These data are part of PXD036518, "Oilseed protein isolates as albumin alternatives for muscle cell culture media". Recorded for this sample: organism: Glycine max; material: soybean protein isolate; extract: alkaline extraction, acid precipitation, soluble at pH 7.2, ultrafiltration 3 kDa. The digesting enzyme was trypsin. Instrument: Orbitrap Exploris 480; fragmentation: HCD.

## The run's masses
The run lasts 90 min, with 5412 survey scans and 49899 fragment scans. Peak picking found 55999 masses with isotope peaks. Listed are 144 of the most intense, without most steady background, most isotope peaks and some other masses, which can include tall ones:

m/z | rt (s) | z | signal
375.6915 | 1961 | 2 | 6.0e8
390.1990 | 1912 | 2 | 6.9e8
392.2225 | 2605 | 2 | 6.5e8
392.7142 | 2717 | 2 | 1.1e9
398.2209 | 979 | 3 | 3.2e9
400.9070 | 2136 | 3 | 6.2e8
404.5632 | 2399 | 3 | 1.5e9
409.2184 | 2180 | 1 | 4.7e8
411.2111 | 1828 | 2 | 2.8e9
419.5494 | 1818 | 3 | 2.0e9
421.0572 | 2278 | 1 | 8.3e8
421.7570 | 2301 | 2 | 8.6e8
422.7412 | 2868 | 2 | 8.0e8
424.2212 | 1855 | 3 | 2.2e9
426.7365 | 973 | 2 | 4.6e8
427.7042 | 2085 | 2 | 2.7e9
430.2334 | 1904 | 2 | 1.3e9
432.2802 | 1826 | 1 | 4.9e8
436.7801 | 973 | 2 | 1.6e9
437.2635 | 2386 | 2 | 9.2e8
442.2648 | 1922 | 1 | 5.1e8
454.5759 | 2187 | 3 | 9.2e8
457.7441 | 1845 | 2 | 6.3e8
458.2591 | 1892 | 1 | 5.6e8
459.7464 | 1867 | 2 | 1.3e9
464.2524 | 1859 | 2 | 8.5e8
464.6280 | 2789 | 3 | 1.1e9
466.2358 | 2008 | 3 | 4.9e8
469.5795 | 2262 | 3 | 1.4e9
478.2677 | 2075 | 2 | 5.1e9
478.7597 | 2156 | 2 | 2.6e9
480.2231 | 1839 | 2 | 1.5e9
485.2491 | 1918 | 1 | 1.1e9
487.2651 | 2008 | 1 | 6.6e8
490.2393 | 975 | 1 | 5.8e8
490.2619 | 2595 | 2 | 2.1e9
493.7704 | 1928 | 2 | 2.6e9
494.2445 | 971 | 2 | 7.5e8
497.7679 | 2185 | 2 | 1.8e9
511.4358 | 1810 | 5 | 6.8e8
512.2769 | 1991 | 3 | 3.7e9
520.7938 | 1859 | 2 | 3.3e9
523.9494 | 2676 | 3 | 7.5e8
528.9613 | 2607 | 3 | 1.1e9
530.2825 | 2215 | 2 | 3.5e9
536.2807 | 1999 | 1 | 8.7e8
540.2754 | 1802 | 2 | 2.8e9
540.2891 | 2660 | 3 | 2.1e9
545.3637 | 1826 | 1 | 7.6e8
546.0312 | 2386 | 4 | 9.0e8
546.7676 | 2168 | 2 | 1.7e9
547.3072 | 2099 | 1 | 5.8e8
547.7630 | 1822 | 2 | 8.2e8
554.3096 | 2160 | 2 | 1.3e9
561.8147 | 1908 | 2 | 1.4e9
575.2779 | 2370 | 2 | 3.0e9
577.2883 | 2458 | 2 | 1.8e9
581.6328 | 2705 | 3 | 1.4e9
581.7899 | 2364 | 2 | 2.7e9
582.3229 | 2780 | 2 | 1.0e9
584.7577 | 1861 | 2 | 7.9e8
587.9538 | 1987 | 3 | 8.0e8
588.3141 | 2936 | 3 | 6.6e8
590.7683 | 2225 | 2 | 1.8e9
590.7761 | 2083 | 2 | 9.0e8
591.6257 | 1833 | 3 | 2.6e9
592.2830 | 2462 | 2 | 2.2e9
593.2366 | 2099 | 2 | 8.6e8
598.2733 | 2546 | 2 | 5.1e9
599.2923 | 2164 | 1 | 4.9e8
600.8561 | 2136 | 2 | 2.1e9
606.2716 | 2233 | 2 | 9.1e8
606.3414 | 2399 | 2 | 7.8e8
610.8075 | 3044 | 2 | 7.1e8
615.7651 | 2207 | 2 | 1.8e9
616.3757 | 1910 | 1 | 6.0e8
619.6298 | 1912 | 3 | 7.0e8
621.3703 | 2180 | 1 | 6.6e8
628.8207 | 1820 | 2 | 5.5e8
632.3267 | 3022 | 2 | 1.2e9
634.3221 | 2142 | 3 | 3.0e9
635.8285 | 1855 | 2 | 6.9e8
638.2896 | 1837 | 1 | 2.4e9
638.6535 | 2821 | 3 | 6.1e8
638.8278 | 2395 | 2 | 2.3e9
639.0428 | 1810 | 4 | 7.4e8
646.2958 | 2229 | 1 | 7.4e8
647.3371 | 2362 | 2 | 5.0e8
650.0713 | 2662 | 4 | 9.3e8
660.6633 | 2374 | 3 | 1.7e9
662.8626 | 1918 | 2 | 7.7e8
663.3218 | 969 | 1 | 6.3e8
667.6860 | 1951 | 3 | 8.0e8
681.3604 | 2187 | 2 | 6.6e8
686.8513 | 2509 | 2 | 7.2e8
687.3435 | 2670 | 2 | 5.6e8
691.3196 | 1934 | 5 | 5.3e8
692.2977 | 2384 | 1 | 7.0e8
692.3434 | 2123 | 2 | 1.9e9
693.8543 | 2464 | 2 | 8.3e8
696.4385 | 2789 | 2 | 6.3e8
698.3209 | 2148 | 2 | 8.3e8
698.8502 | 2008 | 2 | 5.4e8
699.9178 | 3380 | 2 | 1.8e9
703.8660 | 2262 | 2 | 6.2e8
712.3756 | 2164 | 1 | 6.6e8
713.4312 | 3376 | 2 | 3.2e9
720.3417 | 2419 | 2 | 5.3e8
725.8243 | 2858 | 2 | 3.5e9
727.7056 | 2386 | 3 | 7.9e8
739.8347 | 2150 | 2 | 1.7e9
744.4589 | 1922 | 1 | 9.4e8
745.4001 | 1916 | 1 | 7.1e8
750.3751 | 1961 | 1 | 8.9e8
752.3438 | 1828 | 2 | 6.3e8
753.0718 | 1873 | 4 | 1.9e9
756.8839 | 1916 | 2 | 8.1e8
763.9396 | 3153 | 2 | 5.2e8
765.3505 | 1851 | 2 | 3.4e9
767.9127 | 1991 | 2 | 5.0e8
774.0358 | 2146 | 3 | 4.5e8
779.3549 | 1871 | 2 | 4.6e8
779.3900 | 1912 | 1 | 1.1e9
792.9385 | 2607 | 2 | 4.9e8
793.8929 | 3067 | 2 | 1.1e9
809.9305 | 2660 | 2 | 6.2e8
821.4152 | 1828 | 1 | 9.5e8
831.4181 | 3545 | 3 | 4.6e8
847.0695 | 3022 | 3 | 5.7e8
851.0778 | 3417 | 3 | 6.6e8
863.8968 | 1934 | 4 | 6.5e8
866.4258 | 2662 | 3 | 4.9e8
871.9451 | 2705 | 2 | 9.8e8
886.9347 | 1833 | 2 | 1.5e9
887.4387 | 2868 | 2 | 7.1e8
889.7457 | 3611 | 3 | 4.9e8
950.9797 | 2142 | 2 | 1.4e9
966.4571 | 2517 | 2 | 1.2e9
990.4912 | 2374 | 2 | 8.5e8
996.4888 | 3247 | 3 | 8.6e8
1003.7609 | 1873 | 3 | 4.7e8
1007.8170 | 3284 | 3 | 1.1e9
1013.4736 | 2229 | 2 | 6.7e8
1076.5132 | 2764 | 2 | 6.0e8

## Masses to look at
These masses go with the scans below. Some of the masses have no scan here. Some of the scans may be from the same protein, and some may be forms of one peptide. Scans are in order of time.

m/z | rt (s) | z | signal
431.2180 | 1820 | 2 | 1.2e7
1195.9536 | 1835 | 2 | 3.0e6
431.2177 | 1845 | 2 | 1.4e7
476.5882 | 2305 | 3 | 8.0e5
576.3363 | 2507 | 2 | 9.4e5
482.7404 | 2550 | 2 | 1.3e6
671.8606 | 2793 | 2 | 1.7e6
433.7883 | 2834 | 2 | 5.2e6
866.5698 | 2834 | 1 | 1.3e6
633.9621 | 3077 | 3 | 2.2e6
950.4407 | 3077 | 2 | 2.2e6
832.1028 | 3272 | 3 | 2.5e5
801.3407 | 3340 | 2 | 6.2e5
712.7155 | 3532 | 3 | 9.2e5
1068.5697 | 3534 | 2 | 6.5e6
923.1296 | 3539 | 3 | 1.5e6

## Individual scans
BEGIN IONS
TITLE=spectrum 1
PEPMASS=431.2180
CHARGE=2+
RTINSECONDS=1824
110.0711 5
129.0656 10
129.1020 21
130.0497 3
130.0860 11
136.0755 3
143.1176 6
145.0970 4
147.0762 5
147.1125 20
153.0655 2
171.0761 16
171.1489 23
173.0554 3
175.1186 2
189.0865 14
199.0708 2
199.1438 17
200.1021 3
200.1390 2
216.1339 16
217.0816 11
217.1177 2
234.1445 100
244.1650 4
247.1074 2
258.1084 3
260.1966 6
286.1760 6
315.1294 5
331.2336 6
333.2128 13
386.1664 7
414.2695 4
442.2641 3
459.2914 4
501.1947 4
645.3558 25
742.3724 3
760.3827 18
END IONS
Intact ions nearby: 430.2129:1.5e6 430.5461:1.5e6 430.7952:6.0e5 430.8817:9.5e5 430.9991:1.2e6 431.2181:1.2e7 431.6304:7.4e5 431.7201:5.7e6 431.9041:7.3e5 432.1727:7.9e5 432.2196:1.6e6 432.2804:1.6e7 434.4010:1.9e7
Leading candidate: TDGEQALK
Confidence: almost certain
Not ruled out: none found
From: Seed linoleate 9S-lipoxygenase-3 (LOX1.3, P09186)
Marked peaks:
y1 147.1125
y2 260.1966
y3 331.2336
y4 459.2914
y6 645.3558
y7 760.3827
b2 217.0816
y1-H2O 129.1020
y1-NH3 130.0860
y4-NH3 442.2641
y7-H2O 742.3724
b2-H2O 199.0708
a2 189.0865
internal GEQ 315.1294
internal GEQA 386.1664

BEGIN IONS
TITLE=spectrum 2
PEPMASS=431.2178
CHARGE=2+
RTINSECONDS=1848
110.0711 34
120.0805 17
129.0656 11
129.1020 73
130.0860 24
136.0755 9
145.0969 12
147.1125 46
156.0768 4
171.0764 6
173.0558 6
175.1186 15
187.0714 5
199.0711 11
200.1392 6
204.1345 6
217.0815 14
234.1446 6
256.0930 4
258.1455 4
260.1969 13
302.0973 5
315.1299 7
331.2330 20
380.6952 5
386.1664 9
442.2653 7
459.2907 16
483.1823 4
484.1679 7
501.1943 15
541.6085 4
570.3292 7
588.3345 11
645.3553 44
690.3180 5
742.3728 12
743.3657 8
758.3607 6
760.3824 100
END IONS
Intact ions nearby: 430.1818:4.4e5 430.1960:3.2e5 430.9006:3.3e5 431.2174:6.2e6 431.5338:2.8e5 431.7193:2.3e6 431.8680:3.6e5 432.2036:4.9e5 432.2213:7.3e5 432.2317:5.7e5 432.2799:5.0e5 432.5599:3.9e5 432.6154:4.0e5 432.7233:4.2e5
The same precursor as scan 1 and at about the same time. Shared peaks include scan 1's b2, y1, y2, y3, y4, y6 and y7.
Leading candidate: TDGEQALK
Confidence: almost certain
Not ruled out: none found
From: Seed linoleate 9S-lipoxygenase-3 (LOX1.3, P09186)
Marked peaks:
y1 147.1125
y2 260.1969
y3 331.2330
y4 459.2907
y5 588.3345
y6 645.3553
y7 760.3824
y7++ 380.6952
b2 217.0815
y1-H2O 129.1020
y1-NH3 130.0860
y4-NH3 442.2653
y5-H2O 570.3292
y7-H2O 742.3728
b2-H2O 199.0711
b3-H2O 256.0930
internal DG 173.0558
internal GE 187.0714
internal DGE 302.0973
internal GEQ 315.1299
internal GEQA 386.1664

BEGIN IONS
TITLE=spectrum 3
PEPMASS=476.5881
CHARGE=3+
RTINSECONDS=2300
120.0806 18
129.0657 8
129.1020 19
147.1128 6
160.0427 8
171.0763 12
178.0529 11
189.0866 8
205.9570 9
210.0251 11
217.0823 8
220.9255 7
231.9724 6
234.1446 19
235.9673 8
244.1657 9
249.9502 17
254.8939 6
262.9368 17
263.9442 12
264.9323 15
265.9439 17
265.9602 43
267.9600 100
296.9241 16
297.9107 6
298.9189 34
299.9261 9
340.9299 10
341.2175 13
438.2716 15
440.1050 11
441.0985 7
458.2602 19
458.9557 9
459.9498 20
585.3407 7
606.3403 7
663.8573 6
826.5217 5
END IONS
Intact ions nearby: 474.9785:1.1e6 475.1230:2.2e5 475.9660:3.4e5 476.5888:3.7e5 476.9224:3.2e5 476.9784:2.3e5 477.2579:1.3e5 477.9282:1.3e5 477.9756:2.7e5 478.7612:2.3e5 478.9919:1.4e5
Relative to scan 1, the neutral mass is about 566.32 Da heavier. Shared peaks include that scan's b2 and y1. Shifted by that mass: scan 1's y2 to 826.5217 (y7 here).
Leading candidate: TDGEQALKFPPPK
Confidence: almost certain
Not ruled out: none found
From: Seed linoleate 9S-lipoxygenase-3 (LOX1.3, P09186)
Marked peaks:
y1 147.1128
y2 244.1657
y3 341.2175
y4 438.2716
y5 585.3407
y7 826.5217
y11++ 606.3403
y12++ 663.8573
b2 217.0823
y1-H2O 129.1020
a2 189.0866
imm F 120.0806

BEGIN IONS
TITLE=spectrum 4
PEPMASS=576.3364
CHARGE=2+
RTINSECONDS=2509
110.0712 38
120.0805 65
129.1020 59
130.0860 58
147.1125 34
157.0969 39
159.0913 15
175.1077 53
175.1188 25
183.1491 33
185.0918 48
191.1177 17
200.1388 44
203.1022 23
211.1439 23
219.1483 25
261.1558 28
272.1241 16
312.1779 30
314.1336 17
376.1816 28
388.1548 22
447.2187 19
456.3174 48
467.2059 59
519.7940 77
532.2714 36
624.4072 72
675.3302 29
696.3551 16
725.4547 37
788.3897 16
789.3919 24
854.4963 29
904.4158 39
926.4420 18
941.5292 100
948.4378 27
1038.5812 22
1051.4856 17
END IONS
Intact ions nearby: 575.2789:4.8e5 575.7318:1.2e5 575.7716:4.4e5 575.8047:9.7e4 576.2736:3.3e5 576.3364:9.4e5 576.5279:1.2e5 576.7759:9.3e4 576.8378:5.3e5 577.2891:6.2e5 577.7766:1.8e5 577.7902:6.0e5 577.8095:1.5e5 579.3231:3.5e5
Leading candidate: LPSETPAPLVK
Confidence: almost certain
Not ruled out: none found
From: Seed linoleate 9S-lipoxygenase-3 (LOX1.3, P09186)
Marked peaks:
y1 147.1125
y4 456.3174
y6 624.4072
y7 725.4547
y8 854.4963
y9 941.5292
y10 1038.5812
y10++ 519.7940
b2 211.1439
b7 696.3551
y1-H2O 129.1020
y1-NH3 130.0860
a2 183.1491
internal PSE 314.1336

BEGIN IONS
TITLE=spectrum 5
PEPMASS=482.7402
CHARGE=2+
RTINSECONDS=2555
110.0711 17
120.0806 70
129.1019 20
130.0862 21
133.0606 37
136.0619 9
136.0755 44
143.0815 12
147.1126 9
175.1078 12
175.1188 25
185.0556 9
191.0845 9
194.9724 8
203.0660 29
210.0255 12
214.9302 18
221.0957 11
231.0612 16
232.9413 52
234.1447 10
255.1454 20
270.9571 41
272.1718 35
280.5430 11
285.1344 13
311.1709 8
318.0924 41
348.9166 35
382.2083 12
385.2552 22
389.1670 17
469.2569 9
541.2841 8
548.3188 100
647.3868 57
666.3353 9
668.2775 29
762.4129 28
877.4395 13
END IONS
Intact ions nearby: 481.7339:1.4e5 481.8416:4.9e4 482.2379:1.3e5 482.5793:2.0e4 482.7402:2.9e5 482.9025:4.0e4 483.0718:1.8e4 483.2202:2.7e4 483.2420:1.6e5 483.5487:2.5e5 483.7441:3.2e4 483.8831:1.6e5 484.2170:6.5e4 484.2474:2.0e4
Leading candidate: SN(+0.98)DVYLPR
Confidence: almost certain
Not ruled out: none found
From: Seed linoleate 9S-lipoxygenase-3 (LOX1.3, P09186)
Marked peaks:
y1 175.1188
y2 272.1718
y3 385.2552
y4 548.3188
y5 647.3868
y6 762.4129
y7 877.4395
b2 203.0660
b3 318.0924
y2-NH3 255.1454
b2-H2O 185.0556
internal N(+0.98)D 231.0612
imm Y 136.0755

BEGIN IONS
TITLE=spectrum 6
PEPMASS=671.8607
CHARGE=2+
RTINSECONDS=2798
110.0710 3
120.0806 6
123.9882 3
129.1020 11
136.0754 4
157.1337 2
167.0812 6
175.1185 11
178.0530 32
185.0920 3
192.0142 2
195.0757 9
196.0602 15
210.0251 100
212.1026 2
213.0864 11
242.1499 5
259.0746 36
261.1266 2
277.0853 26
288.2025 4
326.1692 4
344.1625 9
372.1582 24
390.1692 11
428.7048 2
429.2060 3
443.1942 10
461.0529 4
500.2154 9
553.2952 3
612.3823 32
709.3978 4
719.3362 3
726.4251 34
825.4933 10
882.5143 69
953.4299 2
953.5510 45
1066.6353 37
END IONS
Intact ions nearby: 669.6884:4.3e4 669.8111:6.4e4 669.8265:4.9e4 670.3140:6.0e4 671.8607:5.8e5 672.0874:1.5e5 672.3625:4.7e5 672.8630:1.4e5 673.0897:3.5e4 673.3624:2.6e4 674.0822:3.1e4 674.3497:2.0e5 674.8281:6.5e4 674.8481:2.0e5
Leading candidate: EM(+15.99)LAGVNPNLIR
Confidence: almost certain
Not ruled out: none found
From: Seed linoleate 9S-lipoxygenase-3 (LOX1.3, P09186)
Marked peaks:
y1 175.1185
y2 288.2025
y5 612.3823
y6 726.4251
y7 825.4933
y8 882.5143
y9 953.5510
y10 1066.6353
b2 277.0853
b3 390.1692
y6-NH3 709.3978
b2-CH4SO 213.0864
b2-H2O 259.0746
b3-CH4SO 326.1692
b3-H2O 372.1582
b4-H2O 443.1942
b5-H2O 500.2154
b6-CH4SO 553.2952
internal NP 212.1026
internal LAG 242.1499
internal M(+15.99)L 261.1266

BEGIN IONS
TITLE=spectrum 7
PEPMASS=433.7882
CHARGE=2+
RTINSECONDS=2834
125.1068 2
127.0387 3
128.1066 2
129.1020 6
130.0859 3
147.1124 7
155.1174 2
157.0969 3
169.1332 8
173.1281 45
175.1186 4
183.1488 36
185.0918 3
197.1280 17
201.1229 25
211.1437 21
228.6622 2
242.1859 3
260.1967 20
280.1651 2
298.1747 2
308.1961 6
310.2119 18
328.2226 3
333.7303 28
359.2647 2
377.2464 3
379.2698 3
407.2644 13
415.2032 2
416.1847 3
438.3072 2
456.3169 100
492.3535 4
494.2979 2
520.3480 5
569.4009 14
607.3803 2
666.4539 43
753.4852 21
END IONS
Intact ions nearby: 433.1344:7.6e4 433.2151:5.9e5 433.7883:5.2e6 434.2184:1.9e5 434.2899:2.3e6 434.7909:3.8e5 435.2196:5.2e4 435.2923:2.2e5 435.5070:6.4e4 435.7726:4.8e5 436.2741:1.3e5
Leading candidate: ISPLPVLK
Confidence: almost certain
Not ruled out: none found
From: Seed linoleate 9S-lipoxygenase-3 (LOX1.3, P09186)
Marked peaks:
y1 147.1124
y2 260.1967
y3 359.2647
y4 456.3169
y4++ 228.6622
y5 569.4009
y6 666.4539
y6++ 333.7303
y7 753.4852
y7++ 377.2464
b2 201.1229
b3 298.1747
b6 607.3803
y1-H2O 129.1020
y1-NH3 130.0859
y2-H2O 242.1859
y4-H2O 438.3072
b3-H2O 280.1651
a2 173.1281
internal SP-CO 157.0969
internal PV-CO 169.1332
internal PL-CO 183.1488
internal SP 185.0918
internal PV 197.1280
internal PL 211.1437
internal PLP 308.1961
internal LPV 310.2119
internal PLPV 407.2644
internal PLPVL 520.3480

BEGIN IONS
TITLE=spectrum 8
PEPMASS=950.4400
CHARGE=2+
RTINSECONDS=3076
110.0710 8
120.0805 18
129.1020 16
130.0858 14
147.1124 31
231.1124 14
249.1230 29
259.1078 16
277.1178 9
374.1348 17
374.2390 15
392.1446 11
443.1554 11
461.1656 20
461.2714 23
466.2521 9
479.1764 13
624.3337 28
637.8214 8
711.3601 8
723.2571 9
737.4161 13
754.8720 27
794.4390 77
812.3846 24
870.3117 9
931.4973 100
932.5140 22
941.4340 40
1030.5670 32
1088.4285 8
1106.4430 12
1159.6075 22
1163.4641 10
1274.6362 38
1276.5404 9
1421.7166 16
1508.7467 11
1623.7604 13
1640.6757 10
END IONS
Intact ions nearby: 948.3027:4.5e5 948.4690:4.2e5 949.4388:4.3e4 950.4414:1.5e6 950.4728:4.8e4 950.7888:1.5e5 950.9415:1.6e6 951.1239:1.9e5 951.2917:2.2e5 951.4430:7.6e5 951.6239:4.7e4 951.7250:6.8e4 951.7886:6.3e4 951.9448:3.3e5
Leading candidate: EFDSFDEVHGLYSGGIK
Confidence: almost certain
Not ruled out: none found
From: Seed linoleate 9S-lipoxygenase-3 (LOX1.3, P09186)
Marked peaks:
y1 147.1124
y4 374.2390
y5 461.2714
y6 624.3337
y7 737.4161
y8 794.4390
y9 931.4973
y9++ 466.2521
y10 1030.5670
y11 1159.6075
y12 1274.6362
y12++ 637.8214
y13++ 711.3601
y14 1508.7467
y14++ 754.8720
y15 1623.7604
y15++ 812.3846
b2 277.1178
b3 392.1446
b4 479.1764
b7 870.3117
b9 1106.4430
b10 1163.4641
b11 1276.5404
b15 1640.6757
y1-H2O 129.1020
y1-NH3 130.0858
b2-H2O 259.1078
b3-H2O 374.1348
b4-H2O 461.1656
b6-H2O 723.2571
b9-H2O 1088.4285
a2 249.1230
prec-H2O++ 941.4340
imm H 110.0710
imm F 120.0805

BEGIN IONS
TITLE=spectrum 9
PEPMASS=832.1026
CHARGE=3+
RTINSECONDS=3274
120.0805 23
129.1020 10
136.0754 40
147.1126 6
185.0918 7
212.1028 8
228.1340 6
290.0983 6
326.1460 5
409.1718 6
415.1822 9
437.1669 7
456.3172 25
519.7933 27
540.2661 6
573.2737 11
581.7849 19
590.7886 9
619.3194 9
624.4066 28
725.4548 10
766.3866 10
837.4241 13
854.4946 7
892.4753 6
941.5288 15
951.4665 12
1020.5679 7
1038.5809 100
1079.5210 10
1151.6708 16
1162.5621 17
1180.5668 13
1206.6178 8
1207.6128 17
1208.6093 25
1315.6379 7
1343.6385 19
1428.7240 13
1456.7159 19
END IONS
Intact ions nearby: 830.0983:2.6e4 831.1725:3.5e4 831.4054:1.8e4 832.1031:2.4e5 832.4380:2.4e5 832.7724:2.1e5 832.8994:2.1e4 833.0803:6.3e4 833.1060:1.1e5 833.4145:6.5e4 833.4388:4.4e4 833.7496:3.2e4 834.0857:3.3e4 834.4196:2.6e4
Compared with scan 4, this peptide measures about 1342.63 Da heavier. Recurring here: scan 4's y1, y4, y6, y7, y8, y9, y10 and y10++.
Leading candidate: SDRIFFANQTYLPSETPAPLVK
Confidence: almost certain
Not ruled out: none found
From: Seed linoleate 9S-lipoxygenase-3 (LOX1.3, P09186)
Marked peaks:
y1 147.1126
y4 456.3172
y6 624.4066
y7 725.4548
y8 854.4946
y9 941.5288
y10 1038.5809
y10++ 519.7933
y11 1151.6708
b5 619.3194
b6 766.3866
b7 837.4241
b8 951.4665
b9 1079.5210
b9++ 540.2661
b10 1180.5668
b10++ 590.7886
b11 1343.6385
b12 1456.7159
y1-H2O 129.1020
y10-H2O 1020.5679
b10-H2O 1162.5621
b10-H2O++ 581.7849
a11 1315.6379
a12 1428.7240
internal PS 185.0918
internal PSET 415.1822
imm F 120.0805
imm Y 136.0754

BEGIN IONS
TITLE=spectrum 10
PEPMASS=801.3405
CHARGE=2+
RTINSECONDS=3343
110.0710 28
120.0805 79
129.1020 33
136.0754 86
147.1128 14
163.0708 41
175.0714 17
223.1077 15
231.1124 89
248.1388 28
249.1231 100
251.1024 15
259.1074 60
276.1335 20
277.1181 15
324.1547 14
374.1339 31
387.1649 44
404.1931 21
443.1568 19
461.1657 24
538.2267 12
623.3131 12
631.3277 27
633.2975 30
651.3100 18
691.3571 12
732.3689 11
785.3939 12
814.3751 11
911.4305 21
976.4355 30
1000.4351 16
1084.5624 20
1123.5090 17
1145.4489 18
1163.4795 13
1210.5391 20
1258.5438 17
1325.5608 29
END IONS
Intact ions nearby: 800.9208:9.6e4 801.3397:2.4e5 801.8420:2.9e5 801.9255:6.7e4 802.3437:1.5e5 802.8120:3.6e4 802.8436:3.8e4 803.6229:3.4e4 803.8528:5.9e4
Compared with scan 8, the neutral mass is about 298.20 Da lighter. Shared peaks include that scan's b2 and b10. Moved by the same mass: scan 8's y5 to 163.0708 (y2 here), y9 to 633.2975 (y6 here), y10 to 732.3689 (y7 here), y12 to 976.4355 (y9 here), y14 to 1210.5391 (y11 here).
Leading candidate: EFDSFDEVHGLYSG
Confidence: almost certain
Not ruled out: none found
From: Seed linoleate 9S-lipoxygenase-3 (LOX1.3, P09186)
Marked peaks:
y2 163.0708
y6 633.2975
y7 732.3689
y9 976.4355
y10 1123.5090
y11 1210.5391
y12 1325.5608
b2 277.1181
b10 1163.4795
b2-H2O 259.1074
b3-H2O 374.1339
b4-H2O 461.1657
b10-H2O 1145.4489
b11-H2O 1258.5438
a2 249.1231
internal YS-CO 223.1077
internal YS 251.1024
imm H 110.0710
imm F 120.0805
imm Y 136.0754

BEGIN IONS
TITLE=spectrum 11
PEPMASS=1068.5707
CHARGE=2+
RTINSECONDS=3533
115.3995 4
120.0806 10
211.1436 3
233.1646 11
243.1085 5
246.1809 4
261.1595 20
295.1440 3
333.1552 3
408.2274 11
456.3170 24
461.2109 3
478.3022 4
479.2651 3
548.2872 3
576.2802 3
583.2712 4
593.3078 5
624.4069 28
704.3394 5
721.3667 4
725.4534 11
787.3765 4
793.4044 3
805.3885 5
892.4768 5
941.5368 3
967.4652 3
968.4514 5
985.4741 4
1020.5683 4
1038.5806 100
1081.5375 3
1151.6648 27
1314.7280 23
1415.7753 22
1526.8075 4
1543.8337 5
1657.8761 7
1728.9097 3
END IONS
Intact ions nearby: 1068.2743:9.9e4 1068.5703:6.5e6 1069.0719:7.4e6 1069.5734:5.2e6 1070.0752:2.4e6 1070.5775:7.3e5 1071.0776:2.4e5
Relative to scan 9, this peptide measures about 358.16 Da lighter. Recurring here: scan 9's y4, y6, y7, y9, y10 and y11. Shifted by that mass: scan 9's b5 to 261.1595 (b2 here), b6 to 408.2274 (b3 here), b7 to 479.2651 (b4 here), b8 to 593.3078 (b5 here), b9 to 721.3667 (b6 here).
Leading candidate: IFFANQTYLPSETPAPLVK
Confidence: almost certain
Not ruled out: none found
From: Seed linoleate 9S-lipoxygenase-3 (LOX1.3, P09186)
Marked peaks:
y2 246.1809
y4 456.3170
y6 624.4069
y7 725.4534
y9 941.5368
y10 1038.5806
y11 1151.6648
y12 1314.7280
y13 1415.7753
y14 1543.8337
y15 1657.8761
y16 1728.9097
b2 261.1595
b3 408.2274
b4 479.2651
b5 593.3078
b6 721.3667
b8 985.4741
y10-H2O 1020.5683
y14-NH3 1526.8075
b5-NH3 576.2802
b6-NH3 704.3394
b7-NH3 805.3885
b8-H2O 967.4652
b8-NH3 968.4514
b9-NH3 1081.5375
a2 233.1646
internal LP 211.1436
internal NQ 243.1085
internal FF 295.1440
internal FAN 333.1552
internal FANQ 461.2109
internal PAPLV 478.3022
internal PSETPA 583.2712
imm F 120.0806

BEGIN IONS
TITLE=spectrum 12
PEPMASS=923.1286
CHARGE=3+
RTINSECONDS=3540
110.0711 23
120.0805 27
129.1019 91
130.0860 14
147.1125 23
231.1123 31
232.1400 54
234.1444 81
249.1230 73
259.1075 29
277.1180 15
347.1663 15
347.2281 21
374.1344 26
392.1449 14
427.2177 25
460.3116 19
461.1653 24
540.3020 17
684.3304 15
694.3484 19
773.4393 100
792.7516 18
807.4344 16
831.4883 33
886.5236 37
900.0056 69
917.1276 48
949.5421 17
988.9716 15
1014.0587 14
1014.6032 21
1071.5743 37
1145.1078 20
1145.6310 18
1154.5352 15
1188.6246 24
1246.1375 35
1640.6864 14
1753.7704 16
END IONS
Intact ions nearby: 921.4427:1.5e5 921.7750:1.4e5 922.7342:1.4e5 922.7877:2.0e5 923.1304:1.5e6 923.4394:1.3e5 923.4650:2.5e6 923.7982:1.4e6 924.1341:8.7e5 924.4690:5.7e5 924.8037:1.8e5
Compared with scan 8, the neutral mass is about 867.50 Da heavier. The peaks in common include scan 8's b2, b3, b15 and y1. Moved by the same mass, divided by the ion's charge: scan 8's y9++ to 900.0056 (y17++ here), y12++ to 1071.5743 (y20++ here), y13++ to 1145.1078 (y21++ here), y14++ to 1188.6246 (y22++ here), y15++ to 1246.1375 (y23++ here).
Leading candidate: EFDSFDEVHGLYSGGIKLPTDIISK
Confidence: almost certain
Not ruled out: none found
From: Seed linoleate 9S-lipoxygenase-3 (LOX1.3, P09186)
Marked peaks:
y1 147.1125
y2 234.1444
y3 347.2281
y4 460.3116
y7 773.4393
y8 886.5236
y17++ 900.0056
y18++ 949.5421
y19++ 1014.0587
y20++ 1071.5743
y21++ 1145.1078
y22++ 1188.6246
y22+++ 792.7516
y23++ 1246.1375
b2 277.1180
b3 392.1449
b15 1640.6864
b16 1753.7704
b21++ 1154.5352
y1-H2O 129.1019
y1-NH3 130.0860
b2-H2O 259.1075
b3-H2O 374.1344
b4-H2O 461.1653
b18-H2O++ 988.9716
a2 249.1230
prec-H2O+++ 917.1276
internal LPTD 427.2177
internal PTDII 540.3020
imm H 110.0711
imm F 120.0805

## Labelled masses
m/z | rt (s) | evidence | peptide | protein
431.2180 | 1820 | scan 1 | TDGEQALK | LOX1.3
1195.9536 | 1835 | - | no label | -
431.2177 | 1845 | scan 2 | TDGEQALK | LOX1.3
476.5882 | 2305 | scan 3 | TDGEQALKFPPPK | LOX1.3
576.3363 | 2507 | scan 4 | LPSETPAPLVK | LOX1.3
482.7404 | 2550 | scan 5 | SN(+0.98)DVYLPR | LOX1.3
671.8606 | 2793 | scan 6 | EM(+15.99)LAGVNPNLIR | LOX1.3
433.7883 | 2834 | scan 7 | ISPLPVLK | LOX1.3
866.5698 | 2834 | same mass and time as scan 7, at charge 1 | ISPLPVLK | LOX1.3
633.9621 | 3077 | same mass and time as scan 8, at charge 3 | EFDSFDEVHGLYSGGIK | LOX1.3
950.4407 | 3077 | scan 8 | EFDSFDEVHGLYSGGIK | LOX1.3
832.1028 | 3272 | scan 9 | SDRIFFANQTYLPSETPAPLVK | LOX1.3
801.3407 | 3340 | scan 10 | EFDSFDEVHGLYSG | LOX1.3
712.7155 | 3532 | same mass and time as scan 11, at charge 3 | IFFANQTYLPSETPAPLVK | LOX1.3
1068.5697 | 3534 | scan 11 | IFFANQTYLPSETPAPLVK | LOX1.3
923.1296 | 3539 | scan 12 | EFDSFDEVHGLYSGGIKLPTDIISK | LOX1.3

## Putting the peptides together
- Scans 1, 2, 3, 4, 5, 6, 7, 8, 9, 10, 11 and 12: 11 peptides of Seed linoleate 9S-lipoxygenase-3 (LOX1.3, P09186). These scans cover residues 157-178, 253-260, 300-332, 337-349 and 367-378 of its 857 residues.